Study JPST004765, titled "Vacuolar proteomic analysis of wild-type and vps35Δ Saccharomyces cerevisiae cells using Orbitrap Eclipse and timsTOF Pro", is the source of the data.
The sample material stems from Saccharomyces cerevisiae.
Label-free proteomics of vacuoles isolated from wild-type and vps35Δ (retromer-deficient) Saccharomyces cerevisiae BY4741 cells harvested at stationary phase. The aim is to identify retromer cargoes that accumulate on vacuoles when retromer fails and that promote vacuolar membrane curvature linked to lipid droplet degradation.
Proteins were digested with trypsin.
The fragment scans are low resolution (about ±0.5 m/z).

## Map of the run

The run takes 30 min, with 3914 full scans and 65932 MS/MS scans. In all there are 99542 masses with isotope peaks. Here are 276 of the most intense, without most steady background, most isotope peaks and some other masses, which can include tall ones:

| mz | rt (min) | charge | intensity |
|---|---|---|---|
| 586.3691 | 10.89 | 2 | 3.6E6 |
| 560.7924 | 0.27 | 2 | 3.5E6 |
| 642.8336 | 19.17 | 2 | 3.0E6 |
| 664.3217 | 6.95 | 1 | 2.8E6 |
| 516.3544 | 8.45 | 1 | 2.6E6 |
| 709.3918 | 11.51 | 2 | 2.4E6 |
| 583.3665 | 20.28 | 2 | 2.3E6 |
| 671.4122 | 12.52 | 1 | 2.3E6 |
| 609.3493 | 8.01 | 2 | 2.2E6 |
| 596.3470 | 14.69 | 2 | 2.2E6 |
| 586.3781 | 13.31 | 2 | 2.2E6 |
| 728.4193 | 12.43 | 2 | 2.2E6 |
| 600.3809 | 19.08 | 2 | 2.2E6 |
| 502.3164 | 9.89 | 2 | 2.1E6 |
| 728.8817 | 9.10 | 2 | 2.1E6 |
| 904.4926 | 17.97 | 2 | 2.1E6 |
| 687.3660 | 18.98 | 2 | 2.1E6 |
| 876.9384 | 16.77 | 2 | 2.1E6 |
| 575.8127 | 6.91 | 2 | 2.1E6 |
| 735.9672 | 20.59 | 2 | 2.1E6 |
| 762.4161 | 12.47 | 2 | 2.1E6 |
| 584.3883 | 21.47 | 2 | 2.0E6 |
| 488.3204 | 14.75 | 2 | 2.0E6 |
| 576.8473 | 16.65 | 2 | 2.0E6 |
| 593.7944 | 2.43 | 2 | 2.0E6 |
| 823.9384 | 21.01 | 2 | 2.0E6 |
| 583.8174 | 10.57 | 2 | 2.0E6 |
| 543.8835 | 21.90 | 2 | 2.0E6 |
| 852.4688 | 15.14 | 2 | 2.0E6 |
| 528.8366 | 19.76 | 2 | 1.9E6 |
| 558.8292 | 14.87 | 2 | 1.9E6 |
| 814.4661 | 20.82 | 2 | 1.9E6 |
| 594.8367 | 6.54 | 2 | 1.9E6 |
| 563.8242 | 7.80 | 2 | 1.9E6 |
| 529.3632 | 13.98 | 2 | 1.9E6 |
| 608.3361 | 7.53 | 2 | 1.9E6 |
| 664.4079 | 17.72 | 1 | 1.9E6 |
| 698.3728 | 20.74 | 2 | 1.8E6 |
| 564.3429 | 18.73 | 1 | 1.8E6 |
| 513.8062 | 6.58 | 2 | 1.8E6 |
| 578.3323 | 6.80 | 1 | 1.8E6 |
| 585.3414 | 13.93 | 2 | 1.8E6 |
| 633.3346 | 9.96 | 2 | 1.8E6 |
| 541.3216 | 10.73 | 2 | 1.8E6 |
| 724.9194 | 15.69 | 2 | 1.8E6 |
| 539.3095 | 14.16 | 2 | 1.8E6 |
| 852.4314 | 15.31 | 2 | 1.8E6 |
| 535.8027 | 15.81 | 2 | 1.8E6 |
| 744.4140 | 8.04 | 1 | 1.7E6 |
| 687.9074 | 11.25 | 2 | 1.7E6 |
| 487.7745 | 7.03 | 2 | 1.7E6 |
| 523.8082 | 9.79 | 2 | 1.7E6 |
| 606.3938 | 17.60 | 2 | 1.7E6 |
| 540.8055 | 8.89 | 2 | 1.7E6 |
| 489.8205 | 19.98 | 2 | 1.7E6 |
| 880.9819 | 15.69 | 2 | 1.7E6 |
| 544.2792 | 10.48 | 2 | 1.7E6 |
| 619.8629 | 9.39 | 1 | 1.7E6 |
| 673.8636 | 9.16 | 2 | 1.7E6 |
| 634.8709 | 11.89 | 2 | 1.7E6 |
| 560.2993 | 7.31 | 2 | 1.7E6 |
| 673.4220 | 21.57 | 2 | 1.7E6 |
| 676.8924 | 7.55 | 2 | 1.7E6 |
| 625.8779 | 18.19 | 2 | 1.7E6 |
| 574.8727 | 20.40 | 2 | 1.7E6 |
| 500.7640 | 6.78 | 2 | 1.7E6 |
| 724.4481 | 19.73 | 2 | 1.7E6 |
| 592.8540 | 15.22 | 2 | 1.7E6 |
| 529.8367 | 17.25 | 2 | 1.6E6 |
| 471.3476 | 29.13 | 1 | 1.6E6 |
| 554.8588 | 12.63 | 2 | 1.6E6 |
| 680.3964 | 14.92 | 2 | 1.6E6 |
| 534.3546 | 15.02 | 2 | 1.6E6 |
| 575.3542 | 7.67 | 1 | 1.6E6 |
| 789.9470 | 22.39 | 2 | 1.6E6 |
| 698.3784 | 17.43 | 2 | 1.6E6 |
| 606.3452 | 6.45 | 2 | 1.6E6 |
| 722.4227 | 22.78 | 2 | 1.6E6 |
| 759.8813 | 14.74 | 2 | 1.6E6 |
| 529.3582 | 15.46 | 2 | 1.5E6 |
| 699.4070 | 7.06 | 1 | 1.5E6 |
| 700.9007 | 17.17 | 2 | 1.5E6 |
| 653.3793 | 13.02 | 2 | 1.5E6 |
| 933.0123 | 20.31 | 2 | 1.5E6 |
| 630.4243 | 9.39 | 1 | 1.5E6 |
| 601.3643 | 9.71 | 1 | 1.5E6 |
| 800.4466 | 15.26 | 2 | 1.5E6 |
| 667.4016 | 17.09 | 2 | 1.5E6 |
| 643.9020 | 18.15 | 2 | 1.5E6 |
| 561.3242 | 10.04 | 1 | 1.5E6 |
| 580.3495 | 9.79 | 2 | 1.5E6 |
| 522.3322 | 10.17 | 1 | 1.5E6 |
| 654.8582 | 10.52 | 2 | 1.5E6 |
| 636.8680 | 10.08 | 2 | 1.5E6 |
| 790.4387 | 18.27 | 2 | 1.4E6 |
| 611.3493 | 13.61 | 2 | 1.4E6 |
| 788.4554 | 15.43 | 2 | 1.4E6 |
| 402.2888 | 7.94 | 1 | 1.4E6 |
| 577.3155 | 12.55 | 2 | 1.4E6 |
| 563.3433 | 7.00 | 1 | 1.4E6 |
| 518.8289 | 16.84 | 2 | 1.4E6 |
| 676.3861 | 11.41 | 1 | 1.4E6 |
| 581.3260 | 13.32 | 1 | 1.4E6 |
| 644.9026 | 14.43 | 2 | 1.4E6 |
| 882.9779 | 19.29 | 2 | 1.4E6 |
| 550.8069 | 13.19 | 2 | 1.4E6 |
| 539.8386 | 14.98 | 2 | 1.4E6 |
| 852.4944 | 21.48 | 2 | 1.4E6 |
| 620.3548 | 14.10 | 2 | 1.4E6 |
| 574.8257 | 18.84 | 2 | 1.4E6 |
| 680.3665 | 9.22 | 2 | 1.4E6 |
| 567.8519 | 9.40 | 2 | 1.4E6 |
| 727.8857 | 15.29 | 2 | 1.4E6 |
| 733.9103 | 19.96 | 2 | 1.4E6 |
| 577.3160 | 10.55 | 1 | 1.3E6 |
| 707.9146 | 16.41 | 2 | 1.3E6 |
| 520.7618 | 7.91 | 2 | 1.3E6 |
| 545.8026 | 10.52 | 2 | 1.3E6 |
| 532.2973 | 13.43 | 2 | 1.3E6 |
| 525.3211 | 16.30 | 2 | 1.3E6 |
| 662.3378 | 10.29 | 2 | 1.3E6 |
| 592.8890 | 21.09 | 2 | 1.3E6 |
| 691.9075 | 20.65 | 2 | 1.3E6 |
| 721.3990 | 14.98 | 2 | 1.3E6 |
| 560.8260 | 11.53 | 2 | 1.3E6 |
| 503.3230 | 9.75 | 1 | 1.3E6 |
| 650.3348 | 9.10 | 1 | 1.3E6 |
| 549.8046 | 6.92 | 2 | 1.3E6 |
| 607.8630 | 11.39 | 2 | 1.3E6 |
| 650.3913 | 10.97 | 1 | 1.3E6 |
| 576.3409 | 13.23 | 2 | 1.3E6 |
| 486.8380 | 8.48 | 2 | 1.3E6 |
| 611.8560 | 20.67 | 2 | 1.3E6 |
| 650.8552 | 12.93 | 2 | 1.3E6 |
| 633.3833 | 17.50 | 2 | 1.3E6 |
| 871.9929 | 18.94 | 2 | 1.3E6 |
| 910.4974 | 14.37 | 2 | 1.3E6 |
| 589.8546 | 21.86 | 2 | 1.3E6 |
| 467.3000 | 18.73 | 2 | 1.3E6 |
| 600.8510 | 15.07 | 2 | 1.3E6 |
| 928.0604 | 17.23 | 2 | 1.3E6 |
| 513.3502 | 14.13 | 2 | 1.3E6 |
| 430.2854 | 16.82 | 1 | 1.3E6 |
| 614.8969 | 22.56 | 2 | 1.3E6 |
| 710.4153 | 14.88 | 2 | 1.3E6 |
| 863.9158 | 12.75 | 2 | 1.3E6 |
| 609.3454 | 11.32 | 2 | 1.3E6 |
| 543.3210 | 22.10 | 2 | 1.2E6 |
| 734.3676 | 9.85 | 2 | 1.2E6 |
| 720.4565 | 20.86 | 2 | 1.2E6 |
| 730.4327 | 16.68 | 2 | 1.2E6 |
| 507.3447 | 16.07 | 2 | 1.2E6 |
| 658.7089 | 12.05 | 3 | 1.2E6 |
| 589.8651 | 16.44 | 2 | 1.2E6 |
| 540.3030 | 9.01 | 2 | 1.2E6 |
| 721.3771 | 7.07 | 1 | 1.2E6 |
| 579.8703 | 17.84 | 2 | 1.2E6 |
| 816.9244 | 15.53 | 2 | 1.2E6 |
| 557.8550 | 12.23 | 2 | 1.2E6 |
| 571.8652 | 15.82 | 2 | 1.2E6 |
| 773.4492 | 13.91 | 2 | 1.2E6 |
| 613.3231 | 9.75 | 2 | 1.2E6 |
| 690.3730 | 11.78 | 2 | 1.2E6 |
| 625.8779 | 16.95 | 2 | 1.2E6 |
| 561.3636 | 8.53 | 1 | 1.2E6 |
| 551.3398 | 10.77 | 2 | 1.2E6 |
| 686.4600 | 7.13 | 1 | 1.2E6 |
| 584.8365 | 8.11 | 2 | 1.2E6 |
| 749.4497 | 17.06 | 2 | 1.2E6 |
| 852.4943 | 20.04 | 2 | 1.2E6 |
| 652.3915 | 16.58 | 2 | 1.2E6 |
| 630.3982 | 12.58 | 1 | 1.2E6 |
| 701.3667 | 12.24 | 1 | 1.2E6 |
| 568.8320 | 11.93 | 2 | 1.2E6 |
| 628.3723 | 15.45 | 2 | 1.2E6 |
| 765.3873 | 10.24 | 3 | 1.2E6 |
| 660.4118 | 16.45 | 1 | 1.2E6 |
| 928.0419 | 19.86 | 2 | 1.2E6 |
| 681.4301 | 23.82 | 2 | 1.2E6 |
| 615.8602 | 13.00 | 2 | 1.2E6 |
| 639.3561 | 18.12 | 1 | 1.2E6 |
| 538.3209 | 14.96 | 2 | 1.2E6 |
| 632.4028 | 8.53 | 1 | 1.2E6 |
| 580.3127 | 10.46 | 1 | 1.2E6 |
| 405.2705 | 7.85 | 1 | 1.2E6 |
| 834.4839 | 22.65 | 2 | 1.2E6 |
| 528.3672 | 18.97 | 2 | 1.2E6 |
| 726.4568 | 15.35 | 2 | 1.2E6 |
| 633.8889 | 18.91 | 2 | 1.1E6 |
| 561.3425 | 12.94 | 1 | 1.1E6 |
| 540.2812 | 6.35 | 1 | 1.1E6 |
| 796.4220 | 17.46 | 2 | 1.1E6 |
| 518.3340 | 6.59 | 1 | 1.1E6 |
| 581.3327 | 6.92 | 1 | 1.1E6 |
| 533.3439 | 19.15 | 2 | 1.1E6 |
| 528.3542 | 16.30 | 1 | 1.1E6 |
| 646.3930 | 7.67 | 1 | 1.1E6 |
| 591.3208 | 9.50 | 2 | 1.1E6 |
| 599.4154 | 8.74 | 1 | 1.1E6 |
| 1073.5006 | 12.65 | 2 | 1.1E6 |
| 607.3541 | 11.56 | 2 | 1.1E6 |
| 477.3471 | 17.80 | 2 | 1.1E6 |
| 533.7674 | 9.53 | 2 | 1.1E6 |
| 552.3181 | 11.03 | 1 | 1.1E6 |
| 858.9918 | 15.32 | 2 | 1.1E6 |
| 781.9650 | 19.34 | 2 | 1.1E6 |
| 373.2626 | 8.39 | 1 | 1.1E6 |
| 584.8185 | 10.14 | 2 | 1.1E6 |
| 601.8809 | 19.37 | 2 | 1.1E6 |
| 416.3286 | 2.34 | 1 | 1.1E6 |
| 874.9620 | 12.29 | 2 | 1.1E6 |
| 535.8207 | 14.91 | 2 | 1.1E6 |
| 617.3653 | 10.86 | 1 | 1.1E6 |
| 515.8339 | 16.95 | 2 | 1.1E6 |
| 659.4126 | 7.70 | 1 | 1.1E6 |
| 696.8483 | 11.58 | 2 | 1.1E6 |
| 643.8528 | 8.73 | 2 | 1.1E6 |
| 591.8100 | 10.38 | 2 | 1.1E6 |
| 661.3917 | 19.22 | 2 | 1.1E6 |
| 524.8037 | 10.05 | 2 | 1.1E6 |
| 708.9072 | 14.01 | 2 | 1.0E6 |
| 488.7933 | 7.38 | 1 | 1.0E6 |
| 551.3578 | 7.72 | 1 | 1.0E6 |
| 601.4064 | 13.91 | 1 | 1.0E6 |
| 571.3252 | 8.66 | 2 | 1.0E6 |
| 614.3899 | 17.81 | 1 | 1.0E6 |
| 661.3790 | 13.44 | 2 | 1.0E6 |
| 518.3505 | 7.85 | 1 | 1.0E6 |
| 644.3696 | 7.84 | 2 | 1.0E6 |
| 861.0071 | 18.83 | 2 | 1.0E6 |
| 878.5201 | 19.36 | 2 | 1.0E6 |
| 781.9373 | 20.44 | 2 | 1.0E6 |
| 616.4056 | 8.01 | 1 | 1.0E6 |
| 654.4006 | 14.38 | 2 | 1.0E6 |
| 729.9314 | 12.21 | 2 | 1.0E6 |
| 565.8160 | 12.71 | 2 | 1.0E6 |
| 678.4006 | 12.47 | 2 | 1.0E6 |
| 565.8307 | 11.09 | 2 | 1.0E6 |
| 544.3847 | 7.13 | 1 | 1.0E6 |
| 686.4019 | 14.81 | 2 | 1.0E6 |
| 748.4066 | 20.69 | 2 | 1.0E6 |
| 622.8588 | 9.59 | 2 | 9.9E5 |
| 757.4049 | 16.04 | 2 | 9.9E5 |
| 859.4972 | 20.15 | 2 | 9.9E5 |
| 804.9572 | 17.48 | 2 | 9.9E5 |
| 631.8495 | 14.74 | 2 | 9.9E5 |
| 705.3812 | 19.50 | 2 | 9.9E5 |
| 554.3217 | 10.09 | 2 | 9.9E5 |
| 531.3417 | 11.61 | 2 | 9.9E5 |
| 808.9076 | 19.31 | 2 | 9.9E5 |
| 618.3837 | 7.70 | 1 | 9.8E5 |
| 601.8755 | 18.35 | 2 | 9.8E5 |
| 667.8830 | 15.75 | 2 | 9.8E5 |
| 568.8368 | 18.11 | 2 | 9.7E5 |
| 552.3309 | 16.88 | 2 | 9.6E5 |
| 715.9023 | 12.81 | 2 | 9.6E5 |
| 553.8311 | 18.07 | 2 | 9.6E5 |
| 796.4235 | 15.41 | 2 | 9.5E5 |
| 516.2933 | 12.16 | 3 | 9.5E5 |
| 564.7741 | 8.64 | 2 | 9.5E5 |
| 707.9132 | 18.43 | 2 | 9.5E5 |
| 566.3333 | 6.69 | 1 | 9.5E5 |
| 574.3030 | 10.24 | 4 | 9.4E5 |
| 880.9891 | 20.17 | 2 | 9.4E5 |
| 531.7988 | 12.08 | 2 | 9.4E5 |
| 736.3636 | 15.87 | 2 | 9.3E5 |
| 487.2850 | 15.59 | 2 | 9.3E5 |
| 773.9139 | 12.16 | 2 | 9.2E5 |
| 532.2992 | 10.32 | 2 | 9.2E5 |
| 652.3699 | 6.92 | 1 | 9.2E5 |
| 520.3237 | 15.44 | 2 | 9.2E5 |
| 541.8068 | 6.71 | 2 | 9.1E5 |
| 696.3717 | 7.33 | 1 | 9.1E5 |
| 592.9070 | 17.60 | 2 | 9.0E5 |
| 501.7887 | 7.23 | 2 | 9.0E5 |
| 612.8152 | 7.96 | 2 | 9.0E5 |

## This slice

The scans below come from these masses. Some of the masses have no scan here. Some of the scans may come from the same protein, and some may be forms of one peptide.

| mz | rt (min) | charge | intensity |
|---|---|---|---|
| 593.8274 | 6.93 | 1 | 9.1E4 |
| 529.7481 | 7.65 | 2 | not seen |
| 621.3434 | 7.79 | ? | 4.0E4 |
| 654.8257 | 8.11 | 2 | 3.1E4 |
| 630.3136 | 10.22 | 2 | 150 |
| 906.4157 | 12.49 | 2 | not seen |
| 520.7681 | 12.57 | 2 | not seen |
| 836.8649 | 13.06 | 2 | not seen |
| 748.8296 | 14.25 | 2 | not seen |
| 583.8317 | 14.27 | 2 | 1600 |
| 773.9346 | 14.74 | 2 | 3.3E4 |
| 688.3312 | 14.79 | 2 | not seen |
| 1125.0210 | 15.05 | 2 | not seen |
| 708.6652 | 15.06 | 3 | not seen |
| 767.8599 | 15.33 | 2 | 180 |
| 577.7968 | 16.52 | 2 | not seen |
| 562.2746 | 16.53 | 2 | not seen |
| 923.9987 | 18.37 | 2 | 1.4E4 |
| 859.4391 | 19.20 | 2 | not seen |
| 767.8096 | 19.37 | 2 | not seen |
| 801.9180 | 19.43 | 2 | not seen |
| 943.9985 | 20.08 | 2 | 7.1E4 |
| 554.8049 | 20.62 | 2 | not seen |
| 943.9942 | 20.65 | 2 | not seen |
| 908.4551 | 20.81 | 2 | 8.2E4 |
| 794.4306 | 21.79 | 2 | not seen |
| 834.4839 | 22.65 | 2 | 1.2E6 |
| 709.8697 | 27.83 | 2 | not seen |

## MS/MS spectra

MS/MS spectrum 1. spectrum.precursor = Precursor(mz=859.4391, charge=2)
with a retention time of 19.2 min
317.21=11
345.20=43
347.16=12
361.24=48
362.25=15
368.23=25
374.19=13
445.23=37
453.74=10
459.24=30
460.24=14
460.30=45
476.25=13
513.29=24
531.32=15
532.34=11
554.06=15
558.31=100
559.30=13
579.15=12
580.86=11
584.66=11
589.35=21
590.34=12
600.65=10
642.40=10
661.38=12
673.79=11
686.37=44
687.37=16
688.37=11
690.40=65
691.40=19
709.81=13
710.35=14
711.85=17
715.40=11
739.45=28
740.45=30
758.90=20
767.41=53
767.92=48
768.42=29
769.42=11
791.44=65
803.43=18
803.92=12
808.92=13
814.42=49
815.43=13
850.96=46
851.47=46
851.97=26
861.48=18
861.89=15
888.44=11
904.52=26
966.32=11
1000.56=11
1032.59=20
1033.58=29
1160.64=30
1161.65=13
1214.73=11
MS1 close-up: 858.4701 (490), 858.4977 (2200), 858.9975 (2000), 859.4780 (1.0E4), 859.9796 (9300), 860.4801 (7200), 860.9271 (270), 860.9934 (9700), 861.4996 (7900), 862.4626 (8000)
Ion assignments: b5 at 558.31 | y6 at 791.44 | y5 at 690.40 | y12^2 at 767.41 | b7 at 814.42 | y2 at 361.24 | y3 at 460.30 | b6 at 686.37 | b3 at 345.20 | b4 at 459.24 | y9 at 1160.64 | y7 at 904.52 | y4 at 589.35 | y8 at 1032.59 | y5 isotope at 691.40 | b6 isotope at 687.37 | y2 isotope at 362.25 | b5 isotope at 559.30 | b7 isotope at 815.43 | y9 isotope at 1161.65 | a3 at 317.21 | y9^2 at 580.86 | a9 at 1000.56
ID: IAC[Carbamidomethyl]NVQQLTTEVWR (confidence 0.99)

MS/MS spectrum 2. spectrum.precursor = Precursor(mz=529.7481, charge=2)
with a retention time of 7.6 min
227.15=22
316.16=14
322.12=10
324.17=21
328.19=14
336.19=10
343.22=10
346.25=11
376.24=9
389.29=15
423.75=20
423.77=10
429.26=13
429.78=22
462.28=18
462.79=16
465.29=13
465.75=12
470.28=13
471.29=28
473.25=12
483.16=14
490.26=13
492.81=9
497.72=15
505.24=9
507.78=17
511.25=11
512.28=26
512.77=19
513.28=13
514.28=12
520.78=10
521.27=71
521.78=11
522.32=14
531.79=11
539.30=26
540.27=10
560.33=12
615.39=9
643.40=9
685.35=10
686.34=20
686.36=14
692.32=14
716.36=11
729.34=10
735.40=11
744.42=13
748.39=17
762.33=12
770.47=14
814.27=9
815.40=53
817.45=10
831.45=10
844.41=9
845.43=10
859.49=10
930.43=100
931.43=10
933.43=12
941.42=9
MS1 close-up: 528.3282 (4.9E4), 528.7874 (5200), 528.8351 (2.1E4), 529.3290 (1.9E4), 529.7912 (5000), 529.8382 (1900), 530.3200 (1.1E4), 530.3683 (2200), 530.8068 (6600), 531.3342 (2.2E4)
Ion assignments: y7 at 930.43 | y6 at 815.40 | y4 at 539.30 | b2-NH3 at 227.15 | y5 at 686.34 | y7^2 at 465.75 | prec-H2O^2 at 520.78 | y7 isotope at 931.43 | y4 isotope at 540.27 | y3 at 376.24
ID: KDEFYNSR (confidence 0.98)

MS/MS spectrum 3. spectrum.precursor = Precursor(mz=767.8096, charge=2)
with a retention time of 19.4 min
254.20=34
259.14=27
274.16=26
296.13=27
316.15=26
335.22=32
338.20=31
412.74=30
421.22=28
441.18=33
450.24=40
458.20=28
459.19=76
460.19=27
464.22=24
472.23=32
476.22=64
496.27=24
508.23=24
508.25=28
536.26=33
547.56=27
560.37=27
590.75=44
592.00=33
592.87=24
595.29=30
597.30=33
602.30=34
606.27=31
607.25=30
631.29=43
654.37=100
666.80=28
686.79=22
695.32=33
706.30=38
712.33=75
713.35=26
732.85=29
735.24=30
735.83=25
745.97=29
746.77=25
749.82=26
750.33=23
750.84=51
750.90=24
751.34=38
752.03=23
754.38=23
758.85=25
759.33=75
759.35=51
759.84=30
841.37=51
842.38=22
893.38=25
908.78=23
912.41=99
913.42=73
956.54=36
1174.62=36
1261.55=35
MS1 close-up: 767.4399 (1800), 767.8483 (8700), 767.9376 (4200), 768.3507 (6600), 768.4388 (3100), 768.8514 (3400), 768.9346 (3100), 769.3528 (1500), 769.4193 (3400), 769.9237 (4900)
Ion assignments: y8 at 912.41 | y6 at 712.33 | y8 isotope at 913.42 | b4 at 476.22 | y7 at 841.37 | y11^2 at 631.29 | y4 at 450.24 | y10 at 1174.62 | y11 at 1261.55 | y5 at 597.30 | y3 at 335.22 | a5 at 595.29 | b4-H2O at 458.20 | y7^2 at 421.22 | b2 at 274.16 | y6 isotope at 713.35 | prec-H2O^2 at 758.85 | y7 isotope at 842.38
ID: WSSDFAEDFDGMK (confidence 0.99)

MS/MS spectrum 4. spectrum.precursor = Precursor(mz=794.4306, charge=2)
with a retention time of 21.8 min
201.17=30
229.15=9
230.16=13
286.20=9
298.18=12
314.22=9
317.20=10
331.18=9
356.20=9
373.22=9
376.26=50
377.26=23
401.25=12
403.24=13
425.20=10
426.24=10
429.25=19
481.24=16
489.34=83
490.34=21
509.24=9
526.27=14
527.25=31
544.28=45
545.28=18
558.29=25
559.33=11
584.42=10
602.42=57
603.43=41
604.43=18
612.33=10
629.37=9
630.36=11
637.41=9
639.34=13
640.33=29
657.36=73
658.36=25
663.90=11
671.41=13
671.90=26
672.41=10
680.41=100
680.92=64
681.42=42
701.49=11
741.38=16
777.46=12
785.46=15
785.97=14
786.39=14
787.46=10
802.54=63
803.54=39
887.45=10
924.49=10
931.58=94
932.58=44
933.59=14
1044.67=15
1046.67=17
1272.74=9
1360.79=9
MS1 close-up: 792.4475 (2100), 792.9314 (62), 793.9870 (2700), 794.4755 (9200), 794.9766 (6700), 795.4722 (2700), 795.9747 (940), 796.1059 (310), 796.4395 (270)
Ion assignments: y14^2 at 680.41 | y9 at 931.58 | y5 at 489.34 | b7 at 657.36 | y8 at 802.54 | y6 at 602.42 | y4 at 376.26 | b6 at 544.28 | y9 isotope at 932.58 | y8 isotope at 803.54 | b6-NH3 at 527.25 | a2 at 201.17 | b7-NH3 at 640.33 | b7 isotope at 658.36 | y5 isotope at 490.34 | b6 isotope at 545.28 | y10 at 1044.67 | b6-H2O at 526.27 | b7-H2O at 639.34 | b3-H2O at 298.18 | y7 at 701.49 | y6-H2O at 584.42 | b9 at 887.45 | b4 at 373.22 | a7 at 629.37 | b2 at 229.15 | y13 at 1272.74
ID: DISGGNIETVLLGTAK (confidence 0.99)

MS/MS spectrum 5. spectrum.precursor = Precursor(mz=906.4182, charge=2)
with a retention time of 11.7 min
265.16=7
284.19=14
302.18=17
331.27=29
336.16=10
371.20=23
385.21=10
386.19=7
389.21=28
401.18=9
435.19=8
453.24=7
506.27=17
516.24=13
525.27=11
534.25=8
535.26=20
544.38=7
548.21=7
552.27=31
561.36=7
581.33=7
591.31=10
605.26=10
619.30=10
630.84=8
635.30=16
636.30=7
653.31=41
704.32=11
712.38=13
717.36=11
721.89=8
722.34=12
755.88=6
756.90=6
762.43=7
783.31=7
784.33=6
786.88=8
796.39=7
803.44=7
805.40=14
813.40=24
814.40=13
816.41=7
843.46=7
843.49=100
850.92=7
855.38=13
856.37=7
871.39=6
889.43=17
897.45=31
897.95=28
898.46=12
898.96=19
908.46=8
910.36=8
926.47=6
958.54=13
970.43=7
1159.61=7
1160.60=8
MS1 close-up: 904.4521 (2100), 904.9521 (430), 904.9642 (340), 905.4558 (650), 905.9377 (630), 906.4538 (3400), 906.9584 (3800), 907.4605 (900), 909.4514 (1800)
Ion assignments: y8 at 843.49 | b6 at 653.31 | b5 at 552.27 | prec-H2O^2 at 897.45 | y3 at 331.27 | b4 at 389.21 | y15^2 at 813.40 | b4-H2O at 371.20 | b5-NH3 at 535.26 | b3 at 302.18 | b6-H2O at 635.30 | b3-H2O at 284.19 | a7 or y13^2 at 712.38 | b8 at 855.38 | b7-H2O at 722.34 | b5-H2O at 534.25 | y12^2 at 630.84 | y5 at 544.38 | b8 isotope at 856.37 | y11 at 1159.61 | y14^2 at 755.88
ID: SVDSYTSDNPDSNVIAK (confidence 0.99)

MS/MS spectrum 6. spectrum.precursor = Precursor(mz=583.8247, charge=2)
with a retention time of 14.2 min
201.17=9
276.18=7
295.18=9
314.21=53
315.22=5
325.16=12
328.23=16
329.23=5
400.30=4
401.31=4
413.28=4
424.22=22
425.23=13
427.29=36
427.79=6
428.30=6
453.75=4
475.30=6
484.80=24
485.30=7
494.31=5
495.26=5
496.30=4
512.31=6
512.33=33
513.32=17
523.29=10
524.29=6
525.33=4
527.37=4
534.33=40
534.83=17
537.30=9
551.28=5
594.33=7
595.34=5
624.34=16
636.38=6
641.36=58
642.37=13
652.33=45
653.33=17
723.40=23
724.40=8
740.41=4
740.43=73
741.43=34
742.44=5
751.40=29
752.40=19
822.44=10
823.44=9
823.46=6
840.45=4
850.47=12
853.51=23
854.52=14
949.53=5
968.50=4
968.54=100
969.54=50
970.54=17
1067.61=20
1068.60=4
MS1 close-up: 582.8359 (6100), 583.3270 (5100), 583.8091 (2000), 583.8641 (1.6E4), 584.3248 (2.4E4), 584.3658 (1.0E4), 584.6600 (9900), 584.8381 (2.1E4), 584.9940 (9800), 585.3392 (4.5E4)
Ion assignments: no assignments
ID: not identified

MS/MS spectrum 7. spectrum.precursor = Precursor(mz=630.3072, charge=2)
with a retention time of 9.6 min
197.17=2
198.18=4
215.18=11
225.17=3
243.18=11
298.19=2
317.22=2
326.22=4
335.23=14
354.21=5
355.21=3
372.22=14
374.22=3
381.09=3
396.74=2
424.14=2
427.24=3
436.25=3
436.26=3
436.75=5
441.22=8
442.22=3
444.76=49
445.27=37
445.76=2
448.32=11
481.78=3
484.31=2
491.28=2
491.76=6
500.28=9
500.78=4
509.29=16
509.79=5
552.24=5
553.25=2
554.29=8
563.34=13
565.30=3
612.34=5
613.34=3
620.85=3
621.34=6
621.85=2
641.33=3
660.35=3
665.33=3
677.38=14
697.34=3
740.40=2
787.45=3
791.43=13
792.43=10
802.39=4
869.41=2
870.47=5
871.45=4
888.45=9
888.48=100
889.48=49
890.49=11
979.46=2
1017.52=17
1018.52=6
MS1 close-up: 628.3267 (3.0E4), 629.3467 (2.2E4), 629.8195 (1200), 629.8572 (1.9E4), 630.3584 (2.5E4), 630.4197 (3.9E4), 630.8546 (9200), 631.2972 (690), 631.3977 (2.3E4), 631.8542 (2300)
Ion assignments: y8 at 888.48 | y8 isotope at 889.48 | y8^2 at 444.76 | y9 at 1017.52 | y9^2 at 509.29 | y6 at 677.38 | b3 at 372.22 | y3 at 335.23 | y5 at 563.34 | y7 at 791.43 | a2 at 215.18 | y4 at 448.32 | b2 at 243.18 | y9-H2O^2 at 500.28 | a4 at 441.22 | prec-H2O^2 at 621.34 | y9 isotope at 1018.52 | y8-H2O at 870.47 | b3-H2O at 354.21 | y6-NH3 at 660.35 | b5-H2O at 565.30 | b6 at 697.34 | b2-H2O at 225.17 | y3-H2O at 317.22
ID: ELEPNNDISTK (confidence 0.99)

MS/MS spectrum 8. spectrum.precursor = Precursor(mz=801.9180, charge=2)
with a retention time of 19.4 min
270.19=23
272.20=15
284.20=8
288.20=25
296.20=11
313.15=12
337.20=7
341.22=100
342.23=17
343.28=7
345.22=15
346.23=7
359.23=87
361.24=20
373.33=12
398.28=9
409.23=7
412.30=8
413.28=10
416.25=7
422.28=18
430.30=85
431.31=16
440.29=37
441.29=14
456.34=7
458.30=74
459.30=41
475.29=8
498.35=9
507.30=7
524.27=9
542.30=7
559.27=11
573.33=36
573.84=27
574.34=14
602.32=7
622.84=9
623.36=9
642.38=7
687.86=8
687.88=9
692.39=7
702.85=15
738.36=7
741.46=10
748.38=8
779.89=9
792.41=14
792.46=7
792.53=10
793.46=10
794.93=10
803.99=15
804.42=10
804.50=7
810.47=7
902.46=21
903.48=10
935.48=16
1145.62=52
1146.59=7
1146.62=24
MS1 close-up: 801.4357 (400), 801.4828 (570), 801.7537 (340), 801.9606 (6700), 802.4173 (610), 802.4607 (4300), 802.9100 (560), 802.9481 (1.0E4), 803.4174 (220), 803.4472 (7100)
Ion assignments: b4-H2O at 341.22 | y3 or b4 at 359.23 | a5 at 430.30 | b5 at 458.30 | y10 at 1145.62 | b5-H2O at 440.29 | y10^2 at 573.33 | b3 at 288.20 | b3-H2O at 270.19 | y8 at 935.48 | b5-H2O isotope at 441.29 | y7-NH3 at 804.42 | y11^2 at 622.84 | y10 isotope at 1146.59 | y6 at 692.39
ID: SLSAVPINESVFDPK (confidence 0.90)

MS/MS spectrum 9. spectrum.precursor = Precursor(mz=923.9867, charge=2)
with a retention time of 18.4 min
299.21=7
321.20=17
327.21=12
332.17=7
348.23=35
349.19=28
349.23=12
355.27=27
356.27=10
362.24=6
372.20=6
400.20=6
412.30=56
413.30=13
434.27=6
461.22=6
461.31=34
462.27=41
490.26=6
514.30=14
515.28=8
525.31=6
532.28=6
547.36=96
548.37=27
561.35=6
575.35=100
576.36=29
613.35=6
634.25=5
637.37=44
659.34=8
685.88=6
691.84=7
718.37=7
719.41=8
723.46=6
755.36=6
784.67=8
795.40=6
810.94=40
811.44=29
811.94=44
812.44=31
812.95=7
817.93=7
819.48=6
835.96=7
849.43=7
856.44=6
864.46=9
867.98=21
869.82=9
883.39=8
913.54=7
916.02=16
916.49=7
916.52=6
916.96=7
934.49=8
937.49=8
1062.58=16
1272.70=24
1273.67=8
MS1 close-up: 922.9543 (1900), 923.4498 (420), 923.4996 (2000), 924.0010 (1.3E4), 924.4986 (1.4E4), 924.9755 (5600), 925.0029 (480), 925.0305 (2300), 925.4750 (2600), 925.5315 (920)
Ion assignments: b5 at 575.35 | a5 at 547.36 | b4 at 412.30 | y14^2 at 810.94 | y3 at 348.23 | y4 at 461.31 | b5 isotope at 576.36 | b3 at 355.27 | y11 at 1272.70 | y9 at 1062.58 | b4 isotope at 413.30 | a3 at 327.21 | b11 at 1273.67 | y8 at 934.49 | y12^2 at 718.37 | b8 at 913.54 | y8-H2O at 916.49 | y7 at 819.48
ID: IIQGYPIQDNMIINSK (confidence 0.99)

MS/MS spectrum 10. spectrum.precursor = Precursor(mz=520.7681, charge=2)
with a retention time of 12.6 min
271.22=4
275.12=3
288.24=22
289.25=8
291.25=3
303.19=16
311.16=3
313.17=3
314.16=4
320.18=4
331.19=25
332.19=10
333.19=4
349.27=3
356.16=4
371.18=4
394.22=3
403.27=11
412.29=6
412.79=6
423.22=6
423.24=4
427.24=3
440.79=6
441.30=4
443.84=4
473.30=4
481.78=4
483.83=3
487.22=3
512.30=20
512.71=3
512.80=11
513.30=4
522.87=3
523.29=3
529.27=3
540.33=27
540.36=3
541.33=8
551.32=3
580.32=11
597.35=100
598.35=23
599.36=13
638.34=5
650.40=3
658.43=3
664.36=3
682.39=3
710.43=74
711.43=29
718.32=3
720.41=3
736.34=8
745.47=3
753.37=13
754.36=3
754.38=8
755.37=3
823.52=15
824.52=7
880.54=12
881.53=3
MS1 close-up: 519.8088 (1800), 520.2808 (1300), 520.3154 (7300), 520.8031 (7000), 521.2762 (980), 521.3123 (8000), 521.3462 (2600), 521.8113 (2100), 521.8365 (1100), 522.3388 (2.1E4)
Ion assignments: y5 at 597.35 | y6 at 710.43 | y6 isotope at 711.43 | y4 at 540.33 | b3 at 331.19 | y5 isotope at 598.35 | y2 at 288.24 | a3 at 303.19 | y7 at 823.52 | b7 at 753.37 | y8 at 880.54 | y5-NH3 at 580.32 | y3 at 403.27 | y7 isotope at 824.52 | b6 at 638.34 | a5 at 473.30 | b7 isotope at 754.36 | b3-H2O at 313.17 | y4-NH3 at 523.29 | y8 isotope at 881.53
ID: C[Carbamidomethyl]GLLGHDLR (confidence 0.99)

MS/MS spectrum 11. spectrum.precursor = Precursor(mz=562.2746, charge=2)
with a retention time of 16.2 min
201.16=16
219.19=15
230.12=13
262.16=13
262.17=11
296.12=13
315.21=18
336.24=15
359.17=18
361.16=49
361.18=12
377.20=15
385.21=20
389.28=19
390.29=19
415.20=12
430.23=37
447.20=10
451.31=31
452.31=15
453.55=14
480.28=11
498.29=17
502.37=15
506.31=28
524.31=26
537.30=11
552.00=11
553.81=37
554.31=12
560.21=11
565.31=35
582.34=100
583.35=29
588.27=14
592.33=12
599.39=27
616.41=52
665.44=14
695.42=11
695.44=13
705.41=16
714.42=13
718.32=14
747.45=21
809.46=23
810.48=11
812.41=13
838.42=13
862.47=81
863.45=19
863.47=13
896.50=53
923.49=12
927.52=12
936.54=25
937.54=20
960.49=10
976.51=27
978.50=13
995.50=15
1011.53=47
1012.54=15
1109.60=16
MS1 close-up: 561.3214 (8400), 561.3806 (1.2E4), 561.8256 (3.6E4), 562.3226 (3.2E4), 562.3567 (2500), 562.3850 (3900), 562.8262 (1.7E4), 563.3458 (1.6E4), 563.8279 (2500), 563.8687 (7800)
Ion assignments: y7 at 862.47 | y5 at 616.41 | y8 at 976.51 | y5-NH3 at 599.39 | y6 at 747.45 | y7 isotope at 863.45 | y3 at 389.28 | b3-H2O at 359.17 | b3 at 377.20 | y4 at 502.37 | b6-NH3 at 718.32 | b2 at 262.16 | b8-NH3 at 960.49
ID: FNDMNILEK (confidence 0.99)

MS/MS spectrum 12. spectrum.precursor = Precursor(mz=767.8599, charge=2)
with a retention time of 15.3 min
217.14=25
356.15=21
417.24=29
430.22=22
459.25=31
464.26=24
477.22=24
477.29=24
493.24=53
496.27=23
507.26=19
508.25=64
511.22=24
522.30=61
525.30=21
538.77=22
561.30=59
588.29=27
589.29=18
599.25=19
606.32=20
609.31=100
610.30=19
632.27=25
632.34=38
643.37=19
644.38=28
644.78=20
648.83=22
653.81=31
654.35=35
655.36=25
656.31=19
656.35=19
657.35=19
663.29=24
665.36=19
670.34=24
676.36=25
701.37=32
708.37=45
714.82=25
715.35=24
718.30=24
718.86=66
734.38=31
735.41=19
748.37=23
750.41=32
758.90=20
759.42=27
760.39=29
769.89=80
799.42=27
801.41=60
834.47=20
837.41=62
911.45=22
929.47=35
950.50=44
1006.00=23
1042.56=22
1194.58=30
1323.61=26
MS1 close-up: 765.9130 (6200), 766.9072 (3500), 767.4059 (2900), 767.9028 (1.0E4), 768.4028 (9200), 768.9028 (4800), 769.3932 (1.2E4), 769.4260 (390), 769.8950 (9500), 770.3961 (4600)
Ion assignments: y4-NH3 at 508.25 | y6 at 801.41 | b4 at 493.24 | y5 at 654.35 | y7 at 929.47 | b6 at 734.38 | b5-H2O at 588.29 | y8 at 1042.56 | y7-H2O at 911.45 | y4 at 525.30 | b5 at 606.32 | prec-H2O^2 at 758.90 | b6 isotope at 735.41 | y4-H2O at 507.26
ID: SQNYLQFENTYK (confidence 0.90)

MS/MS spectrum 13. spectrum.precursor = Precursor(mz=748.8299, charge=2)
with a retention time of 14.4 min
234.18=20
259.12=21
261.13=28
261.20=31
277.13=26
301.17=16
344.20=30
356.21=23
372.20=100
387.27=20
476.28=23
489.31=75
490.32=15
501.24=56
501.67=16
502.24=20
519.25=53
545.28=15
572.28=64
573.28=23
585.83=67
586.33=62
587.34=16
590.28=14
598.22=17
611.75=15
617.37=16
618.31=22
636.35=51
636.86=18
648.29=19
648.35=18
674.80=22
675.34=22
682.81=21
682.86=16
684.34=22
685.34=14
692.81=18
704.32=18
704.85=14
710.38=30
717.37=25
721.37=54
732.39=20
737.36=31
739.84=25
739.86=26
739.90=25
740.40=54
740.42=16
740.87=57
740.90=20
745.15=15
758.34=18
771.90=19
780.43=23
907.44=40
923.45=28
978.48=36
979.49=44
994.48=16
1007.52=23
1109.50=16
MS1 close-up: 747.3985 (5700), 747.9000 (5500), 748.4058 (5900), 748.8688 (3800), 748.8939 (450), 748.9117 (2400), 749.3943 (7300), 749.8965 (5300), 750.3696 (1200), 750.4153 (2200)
Ion assignments: b3-H2O at 372.20 | b5-H2O at 572.28 | b4-H2O at 501.24 | y6 at 721.37 | b4 at 519.25 | y7 at 907.44 | y8 at 978.48 | y2 at 261.20 | y3-H2O at 344.20 | prec-H2O^2 at 739.86 | b2 at 277.13 | y4 at 476.28 | b5-H2O isotope at 573.28 | y11^2 at 684.34 | b2-H2O at 259.12 | y6-NH3 at 704.32 | b6-H2O at 758.34 | b5 at 590.28
ID: EM[Oxidation]LEAWNMNTNK (confidence 0.99)

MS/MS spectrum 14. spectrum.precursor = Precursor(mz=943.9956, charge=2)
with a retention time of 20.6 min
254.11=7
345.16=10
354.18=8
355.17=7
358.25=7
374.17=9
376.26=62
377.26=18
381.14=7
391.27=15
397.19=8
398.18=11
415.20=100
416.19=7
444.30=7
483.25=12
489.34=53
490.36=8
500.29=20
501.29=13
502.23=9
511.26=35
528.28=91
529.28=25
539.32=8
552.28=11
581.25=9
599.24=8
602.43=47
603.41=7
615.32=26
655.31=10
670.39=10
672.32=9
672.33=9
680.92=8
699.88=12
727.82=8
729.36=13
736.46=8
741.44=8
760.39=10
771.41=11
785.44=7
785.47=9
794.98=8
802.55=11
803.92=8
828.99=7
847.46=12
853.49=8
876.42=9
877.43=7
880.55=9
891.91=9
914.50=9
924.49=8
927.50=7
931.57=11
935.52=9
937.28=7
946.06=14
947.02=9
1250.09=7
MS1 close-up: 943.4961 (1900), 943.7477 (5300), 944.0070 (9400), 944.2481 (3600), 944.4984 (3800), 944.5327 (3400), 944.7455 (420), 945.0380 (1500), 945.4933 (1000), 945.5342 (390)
Against scan 4, the neutral mass is about 299.13 Da heavier. Shared peaks include scan 4's y4, y5, y6, y8 and y9. Shifted by that mass: that scan's b2 to 528.28 (b5 here), b4 to 672.32 (b7 here).
Ion assignments: b4 at 415.20 | b5 at 528.28 | y4 at 376.26 | y5 at 489.34 | y6 at 602.43 | b5-NH3 at 511.26 | b6 at 615.32 | b5 isotope at 529.28 | a5 at 500.29 | y4 isotope at 377.26 | b8 at 729.36 | y9 at 931.57 | y8 at 802.55 | b4-NH3 at 398.18 | b7-NH3 at 655.31 | b7 at 672.32 | y8-NH3 or y16-H2O^2 at 785.47 | b4-H2O at 397.19 | y5 isotope at 490.36 | b4 isotope at 416.19 | y6 isotope at 603.41 | y4-H2O at 358.25
ID: ANNDISGGNIETVLLGTAK (confidence 0.99)

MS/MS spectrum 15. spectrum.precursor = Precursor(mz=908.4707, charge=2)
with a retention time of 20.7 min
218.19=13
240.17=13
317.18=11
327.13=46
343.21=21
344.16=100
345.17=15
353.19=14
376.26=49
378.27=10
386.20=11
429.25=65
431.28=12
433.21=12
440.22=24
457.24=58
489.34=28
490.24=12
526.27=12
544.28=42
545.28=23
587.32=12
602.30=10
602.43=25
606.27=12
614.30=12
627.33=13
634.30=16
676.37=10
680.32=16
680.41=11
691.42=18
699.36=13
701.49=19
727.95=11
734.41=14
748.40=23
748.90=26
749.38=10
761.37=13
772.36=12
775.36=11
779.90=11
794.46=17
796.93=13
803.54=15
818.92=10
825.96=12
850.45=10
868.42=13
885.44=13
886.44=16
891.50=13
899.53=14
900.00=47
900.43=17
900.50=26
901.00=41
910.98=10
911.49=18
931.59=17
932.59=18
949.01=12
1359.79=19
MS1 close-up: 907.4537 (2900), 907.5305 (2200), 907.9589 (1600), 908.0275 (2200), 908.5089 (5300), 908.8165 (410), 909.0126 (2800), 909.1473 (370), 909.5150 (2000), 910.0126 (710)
Relative to scan 14, the neutral mass is about 71.05 Da lighter. Recurring here: that scan's y4, y5, y6 and y9. Moved by the same mass: scan 14's b4 to 344.16 (b3 here), b5 to 457.24 (b4 here), b6 to 544.28 (b5 here).
Ion assignments: b3 at 344.16 | a4 at 429.25 | b4 at 457.24 | y4 at 376.26 | b3-NH3 at 327.13 | b5 at 544.28 | y5 at 489.34 | y6 at 602.43 | b4-NH3 at 440.22 | y14 at 1359.79 | y7 at 701.49 | y9 at 931.59 | y16^2 at 794.46 | prec-H2O^2 at 899.53 | y2 at 218.19 | b9-NH3 at 868.42 | b9 at 885.44 | b5-H2O at 526.27 | b8 at 772.36 | y5 isotope at 490.24 | y14^2 at 680.41
ID: NNDISGGNIETVLLGTAK (confidence 0.99)

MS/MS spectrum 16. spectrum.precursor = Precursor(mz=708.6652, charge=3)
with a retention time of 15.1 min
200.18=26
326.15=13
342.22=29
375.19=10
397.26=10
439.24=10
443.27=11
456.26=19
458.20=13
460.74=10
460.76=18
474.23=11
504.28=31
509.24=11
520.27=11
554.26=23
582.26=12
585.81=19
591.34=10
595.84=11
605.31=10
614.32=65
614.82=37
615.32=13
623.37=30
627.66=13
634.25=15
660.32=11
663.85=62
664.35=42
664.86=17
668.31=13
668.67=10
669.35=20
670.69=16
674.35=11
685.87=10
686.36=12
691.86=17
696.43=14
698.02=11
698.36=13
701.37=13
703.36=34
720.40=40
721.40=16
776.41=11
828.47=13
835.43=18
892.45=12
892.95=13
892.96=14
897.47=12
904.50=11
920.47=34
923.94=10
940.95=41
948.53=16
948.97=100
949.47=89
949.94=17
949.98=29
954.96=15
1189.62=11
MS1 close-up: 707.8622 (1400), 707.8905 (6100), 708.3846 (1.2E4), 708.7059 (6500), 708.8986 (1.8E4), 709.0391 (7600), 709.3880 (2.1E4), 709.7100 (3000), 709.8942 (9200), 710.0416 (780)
Ion assignments: y16^2 at 948.97 | y10^2 at 614.32 | y11^2 at 663.85 | y7 at 920.47 | y8^2 at 504.28 | b3 at 342.22 | a2 at 200.18 | y4-H2O at 554.26 | y5-NH3 at 669.35 | b4 at 456.26 | y9^2 at 585.81 | y7^2 at 460.76 | b6-NH3 or y5-H2O at 668.31 | y5 at 686.36 | b8 at 897.47 | b4-NH3 at 439.24
ID: NINNNDIVGYSPHNFYSR (confidence 0.99)

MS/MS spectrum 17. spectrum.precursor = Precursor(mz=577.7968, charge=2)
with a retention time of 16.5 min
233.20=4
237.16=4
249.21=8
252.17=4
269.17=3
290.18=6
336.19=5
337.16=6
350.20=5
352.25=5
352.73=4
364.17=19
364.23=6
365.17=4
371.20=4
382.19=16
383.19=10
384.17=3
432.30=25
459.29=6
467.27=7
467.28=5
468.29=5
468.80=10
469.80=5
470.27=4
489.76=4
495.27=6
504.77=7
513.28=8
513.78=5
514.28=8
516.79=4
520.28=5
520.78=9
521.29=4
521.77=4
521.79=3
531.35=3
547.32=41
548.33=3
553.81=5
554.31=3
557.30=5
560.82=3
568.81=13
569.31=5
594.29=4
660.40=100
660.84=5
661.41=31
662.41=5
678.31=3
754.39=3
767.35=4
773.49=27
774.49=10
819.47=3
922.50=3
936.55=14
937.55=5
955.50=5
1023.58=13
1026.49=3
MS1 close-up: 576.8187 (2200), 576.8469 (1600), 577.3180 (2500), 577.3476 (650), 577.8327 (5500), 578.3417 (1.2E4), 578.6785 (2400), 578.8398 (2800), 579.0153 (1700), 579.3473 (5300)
Ion assignments: y6 at 660.40 | y5 at 547.32 | y7 at 773.49 | y4 at 432.30 | b3-H2O at 364.17 | b3 at 382.19 | y8 at 936.55 | y9 at 1023.58 | prec-H2O^2 at 568.81 | y8^2 at 468.80 | y7 isotope at 774.49 | a4 at 467.27 | b4 at 495.27 | y8 isotope at 937.55 | y5 isotope at 548.33
ID: MSYIIDSVAR (confidence 0.99)

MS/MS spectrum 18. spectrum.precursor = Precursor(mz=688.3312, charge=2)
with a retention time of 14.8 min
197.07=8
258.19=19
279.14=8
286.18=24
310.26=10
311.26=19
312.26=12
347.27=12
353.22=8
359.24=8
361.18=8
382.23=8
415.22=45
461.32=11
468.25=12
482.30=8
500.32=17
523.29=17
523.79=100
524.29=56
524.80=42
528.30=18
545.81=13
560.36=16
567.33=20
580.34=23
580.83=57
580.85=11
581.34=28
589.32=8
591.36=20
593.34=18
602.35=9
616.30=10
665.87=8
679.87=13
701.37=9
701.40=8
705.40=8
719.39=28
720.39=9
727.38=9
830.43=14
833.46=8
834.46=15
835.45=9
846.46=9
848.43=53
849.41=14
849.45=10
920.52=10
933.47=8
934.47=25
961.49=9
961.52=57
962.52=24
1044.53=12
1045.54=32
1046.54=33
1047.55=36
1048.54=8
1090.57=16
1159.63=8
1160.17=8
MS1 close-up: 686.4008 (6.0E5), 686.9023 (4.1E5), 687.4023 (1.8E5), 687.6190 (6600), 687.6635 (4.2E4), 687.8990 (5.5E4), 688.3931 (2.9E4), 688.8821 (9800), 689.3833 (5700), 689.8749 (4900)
Ion assignments: y8 at 961.52 | y7 at 848.43 | b4 at 415.22 | y6 at 719.39 | y8 isotope at 962.52 | b3 at 286.18 | a3 at 258.19 | b5 at 528.30 | a5 at 500.32 | y9 at 1090.57 | y7 isotope at 849.41 | y7-H2O at 830.43 | y9^2 at 545.81 | y3 at 347.27 | y4 at 461.32 | y6-H2O at 701.37 | y10^2 at 602.35 | y6 isotope at 720.39
ID: N[Deamidated]GLEIEEENLSK (confidence 0.95)

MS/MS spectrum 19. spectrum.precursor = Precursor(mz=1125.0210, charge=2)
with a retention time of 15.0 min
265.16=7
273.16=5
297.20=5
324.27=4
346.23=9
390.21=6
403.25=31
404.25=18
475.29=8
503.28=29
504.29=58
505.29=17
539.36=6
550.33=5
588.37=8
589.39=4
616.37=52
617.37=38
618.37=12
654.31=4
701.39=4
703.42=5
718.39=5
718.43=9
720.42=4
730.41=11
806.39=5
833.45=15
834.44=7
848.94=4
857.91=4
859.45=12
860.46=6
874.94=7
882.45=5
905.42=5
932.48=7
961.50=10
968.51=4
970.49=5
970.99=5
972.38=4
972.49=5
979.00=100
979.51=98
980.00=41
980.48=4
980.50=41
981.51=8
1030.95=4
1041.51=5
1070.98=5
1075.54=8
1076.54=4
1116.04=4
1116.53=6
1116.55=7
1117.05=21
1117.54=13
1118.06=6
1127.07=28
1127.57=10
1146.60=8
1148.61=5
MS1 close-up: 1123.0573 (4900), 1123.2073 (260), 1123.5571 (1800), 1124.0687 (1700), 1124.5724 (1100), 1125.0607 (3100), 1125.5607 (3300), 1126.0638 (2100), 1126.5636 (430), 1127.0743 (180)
Ion assignments: y18^2 at 979.00 | y5 at 504.29 | b5 at 616.37 | y6 at 617.37 | y4 at 403.25 | b4 at 503.28 | y5 isotope at 505.29 | y8 at 833.45 | y6 isotope at 618.37 | b7 at 859.45 | b6 at 730.41 | y9 at 961.50 | y3 at 346.23 | y7 at 718.43 | a4 at 475.29 | y11 at 1146.60 | a5 at 588.37 | y8 isotope at 834.44 | a2 at 265.16 | b3 at 390.21 | b7 isotope at 860.46 | b8-H2O at 970.49 | prec-H2O^2 at 1116.04 | y7-NH3 at 701.39
ID: YEPLINEEDANQDTITGGNR (confidence 0.99)

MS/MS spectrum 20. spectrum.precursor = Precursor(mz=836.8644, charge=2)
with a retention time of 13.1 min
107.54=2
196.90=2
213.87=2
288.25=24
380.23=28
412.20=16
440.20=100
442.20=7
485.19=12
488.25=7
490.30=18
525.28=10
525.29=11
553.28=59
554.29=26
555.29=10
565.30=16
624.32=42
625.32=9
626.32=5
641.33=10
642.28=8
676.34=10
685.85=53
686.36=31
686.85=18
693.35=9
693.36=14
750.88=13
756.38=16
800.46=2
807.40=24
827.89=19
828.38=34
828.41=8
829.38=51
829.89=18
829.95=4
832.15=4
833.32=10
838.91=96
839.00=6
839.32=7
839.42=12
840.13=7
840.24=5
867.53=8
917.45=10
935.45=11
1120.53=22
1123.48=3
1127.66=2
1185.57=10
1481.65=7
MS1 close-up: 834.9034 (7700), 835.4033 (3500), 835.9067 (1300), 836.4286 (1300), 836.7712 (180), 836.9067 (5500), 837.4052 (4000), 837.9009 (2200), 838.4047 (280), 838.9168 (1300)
Ion assignments: b3 at 440.20 | b4 at 553.28 | y12^2 at 685.85 | b5 at 624.32 | b4 isotope at 554.29 | y2 at 288.25 | y10 at 1120.53 | prec-H2O^2 at 827.89 | y4 at 490.30 | a3 at 412.20 | b12^2 at 693.36 | a7 at 839.42 | y8 at 935.45 | y8-H2O at 917.45 | a4 or y9^2 at 525.28 | b5 isotope at 625.32 | b7 at 867.53
ID: [Acetyl]-MEHLANENSDSDIR (confidence 0.99)

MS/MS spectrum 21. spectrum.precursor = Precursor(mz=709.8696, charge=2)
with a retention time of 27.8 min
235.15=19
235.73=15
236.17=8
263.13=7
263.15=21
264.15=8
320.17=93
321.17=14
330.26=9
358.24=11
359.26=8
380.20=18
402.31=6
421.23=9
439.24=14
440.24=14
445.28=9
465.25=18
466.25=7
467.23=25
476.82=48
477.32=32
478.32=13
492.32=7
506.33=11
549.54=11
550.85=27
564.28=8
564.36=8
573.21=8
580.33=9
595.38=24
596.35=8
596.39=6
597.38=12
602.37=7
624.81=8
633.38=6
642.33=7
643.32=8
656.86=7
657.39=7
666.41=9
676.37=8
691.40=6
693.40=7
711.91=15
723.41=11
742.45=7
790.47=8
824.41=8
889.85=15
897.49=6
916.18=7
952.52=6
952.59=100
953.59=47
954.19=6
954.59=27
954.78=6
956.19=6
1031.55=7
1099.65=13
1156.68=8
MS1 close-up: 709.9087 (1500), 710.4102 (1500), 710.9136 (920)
Ion assignments: y8 at 952.59 | b3 at 320.17 | y8^2 at 476.82 | y8 isotope at 953.59 | b4 at 467.23 | y5 at 595.38 | b2 at 263.15 | a2 at 235.15 | a4 at 439.24 | y9 at 1099.65 | y4-H2O at 506.33 | y10 at 1156.68 | b5 at 564.36 | y5 isotope at 596.35 | b7 at 824.41 | y6 at 742.45
ID: DFGFPLFAYTLK (confidence 0.99)

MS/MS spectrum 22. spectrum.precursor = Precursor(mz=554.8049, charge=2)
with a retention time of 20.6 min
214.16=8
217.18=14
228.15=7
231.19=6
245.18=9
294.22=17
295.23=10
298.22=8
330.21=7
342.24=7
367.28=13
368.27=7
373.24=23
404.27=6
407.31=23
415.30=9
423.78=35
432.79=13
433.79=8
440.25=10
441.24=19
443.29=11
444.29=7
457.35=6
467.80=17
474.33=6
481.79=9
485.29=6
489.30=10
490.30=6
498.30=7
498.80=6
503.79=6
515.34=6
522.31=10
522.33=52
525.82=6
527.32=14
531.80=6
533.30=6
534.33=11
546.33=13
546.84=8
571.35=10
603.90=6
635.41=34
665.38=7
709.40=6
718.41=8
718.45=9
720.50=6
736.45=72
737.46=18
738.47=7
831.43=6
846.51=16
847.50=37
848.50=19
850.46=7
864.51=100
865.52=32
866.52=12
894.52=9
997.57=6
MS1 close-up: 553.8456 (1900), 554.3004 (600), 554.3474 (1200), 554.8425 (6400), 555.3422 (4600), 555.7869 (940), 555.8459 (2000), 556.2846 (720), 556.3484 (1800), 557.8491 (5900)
Ion assignments: y7 at 864.51 | y6 at 736.45 | y4 at 522.33 | y7-NH3 at 847.50 | y7-H2O^2 at 423.78 | y5 at 635.41 | y7 isotope at 865.52 | y3 at 407.31 | b3 at 373.24 | y7-NH3 isotope at 848.50 | y6 isotope at 737.46 | y2 at 294.22 | y7-H2O at 846.51 | a2 at 217.18 | y7^2 at 432.79 | b2 at 245.18 | y6-H2O at 718.45 | b2-NH3 at 228.15 | y8^2 at 498.30 | b4 at 474.33 | b4-NH3 at 457.35
ID: LMQTIDLFK (confidence 0.99)

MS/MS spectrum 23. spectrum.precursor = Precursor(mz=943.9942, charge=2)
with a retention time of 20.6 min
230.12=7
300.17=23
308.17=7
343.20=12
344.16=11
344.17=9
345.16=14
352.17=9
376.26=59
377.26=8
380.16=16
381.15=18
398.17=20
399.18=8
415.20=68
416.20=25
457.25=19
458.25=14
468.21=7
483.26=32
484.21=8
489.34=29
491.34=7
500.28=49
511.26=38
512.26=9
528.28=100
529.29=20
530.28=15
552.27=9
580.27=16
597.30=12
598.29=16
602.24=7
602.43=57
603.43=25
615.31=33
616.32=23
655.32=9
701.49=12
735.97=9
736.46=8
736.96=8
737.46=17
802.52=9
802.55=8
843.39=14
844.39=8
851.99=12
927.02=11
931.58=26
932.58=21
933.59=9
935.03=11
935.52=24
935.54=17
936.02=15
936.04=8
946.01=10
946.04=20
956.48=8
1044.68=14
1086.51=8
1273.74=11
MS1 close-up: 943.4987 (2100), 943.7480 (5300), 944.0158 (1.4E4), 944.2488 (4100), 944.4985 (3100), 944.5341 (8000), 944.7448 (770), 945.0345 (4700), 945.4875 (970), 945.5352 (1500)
The same precursor as scan 14 and at about the same time. Recurring here: that scan's b4, b5, b6, y4, y5, y6, y8 and y9.
Ion assignments: b5 at 528.28 | b4 at 415.20 | y4 at 376.26 | y6 at 602.43 | a5 at 500.28 | b5-NH3 at 511.26 | b6 at 615.31 | y5 at 489.34 | y9 at 931.58 | y6 isotope at 603.43 | b4 isotope at 416.20 | b3 at 300.17 | b5 isotope at 529.29 | b4-NH3 at 398.17 | b6-NH3 at 598.29 | b9 at 843.39 | y10 at 1044.68 | b6-H2O at 597.30 | y7 at 701.49 | prec-H2O^2 at 935.03 | y8 at 802.52 | b5-NH3 isotope at 512.26 | b7-NH3 at 655.32 | b9 isotope at 844.39 | y4 isotope at 377.26 | b10 at 956.48
ID: ANNDISGGNIETVLLGTAK (confidence 0.99)

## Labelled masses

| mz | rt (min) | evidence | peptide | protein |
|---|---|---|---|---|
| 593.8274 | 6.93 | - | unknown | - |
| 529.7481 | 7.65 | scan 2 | KDEFYNSR | VAC7 |
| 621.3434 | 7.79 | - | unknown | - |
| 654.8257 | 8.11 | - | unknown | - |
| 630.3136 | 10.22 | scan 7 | ELEPNNDISTK | VAC7 |
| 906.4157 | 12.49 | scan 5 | SVDSYTSDNPDSNVIAK | VAC7 |
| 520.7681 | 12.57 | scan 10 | C[Carbamidomethyl]GLLGHDLR | PMT7 |
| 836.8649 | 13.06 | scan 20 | [Acetyl]-MEHLANENSDSDIR | YNG1 |
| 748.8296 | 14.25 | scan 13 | EM[Oxidation]LEAWNMNTNK | ALE1 |
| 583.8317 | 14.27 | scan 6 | unknown | - |
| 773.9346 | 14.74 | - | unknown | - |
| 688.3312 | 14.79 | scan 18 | N[Deamidated]GLEIEEENLSK | ALE1 |
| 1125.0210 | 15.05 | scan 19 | YEPLINEEDANQDTITGGNR | BPH1 |
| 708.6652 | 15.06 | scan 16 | NINNNDIVGYSPHNFYSR | VAC7 |
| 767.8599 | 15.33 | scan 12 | SQNYLQFENTYK | BPH1 |
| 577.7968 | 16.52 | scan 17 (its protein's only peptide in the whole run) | MSYIIDSVAR | HAL9 (rests on one peptide) |
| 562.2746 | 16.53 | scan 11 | FNDMNILEK | BPH1 |
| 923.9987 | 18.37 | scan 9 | IIQGYPIQDNMIINSK | BPH1 |
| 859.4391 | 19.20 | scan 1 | IAC[Carbamidomethyl]NVQQLTTEVWR | BPH1 |
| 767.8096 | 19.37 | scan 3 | WSSDFAEDFDGMK | BPH1 |
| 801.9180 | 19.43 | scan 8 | SLSAVPINESVFDPK | BPH1 |
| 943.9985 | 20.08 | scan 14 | ANNDISGGNIETVLLGTAK | VAC7 |
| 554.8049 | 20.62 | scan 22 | LMQTIDLFK | YNG1 |
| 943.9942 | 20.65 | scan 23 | ANNDISGGNIETVLLGTAK | VAC7 |
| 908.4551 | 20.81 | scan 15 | NNDISGGNIETVLLGTAK | VAC7 |
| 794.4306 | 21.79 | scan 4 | DISGGNIETVLLGTAK | VAC7 |
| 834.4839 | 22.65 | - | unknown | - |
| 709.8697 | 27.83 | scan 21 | DFGFPLFAYTLK | BPH1 |

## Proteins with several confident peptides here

- Scans 1, 3, 8, 9, 11, 12, 19 and 21: 8 peptides of Beige protein homolog 1 (BPH1, P25356). These scans cover residues 53-68, 217-228, 515-526, 618-626, 860-874, 1287-1299, 1310-1329 and 1840-1853 of its 2167 residues.
- Scans 2, 4, 5, 7, 14, 15, 16 and 23: 7 peptides of Vacuolar segregation protein 7 (VAC7, P53950). These scans cover residues 576-592, 632-642, 716-723, 893-910 and 1028-1046 of its 1165 residues.
- Scans 13 and 18: 2 peptides of Lysophospholipid acyltransferase (ALE1, Q08548). These scans cover residues 338-349 and 570-581 of its 619 residues.
- Scans 20 and 22: 2 peptides of Protein YNG1 (YNG1, Q08465). These scans cover residues 1-14 and 34-42 of its 219 residues.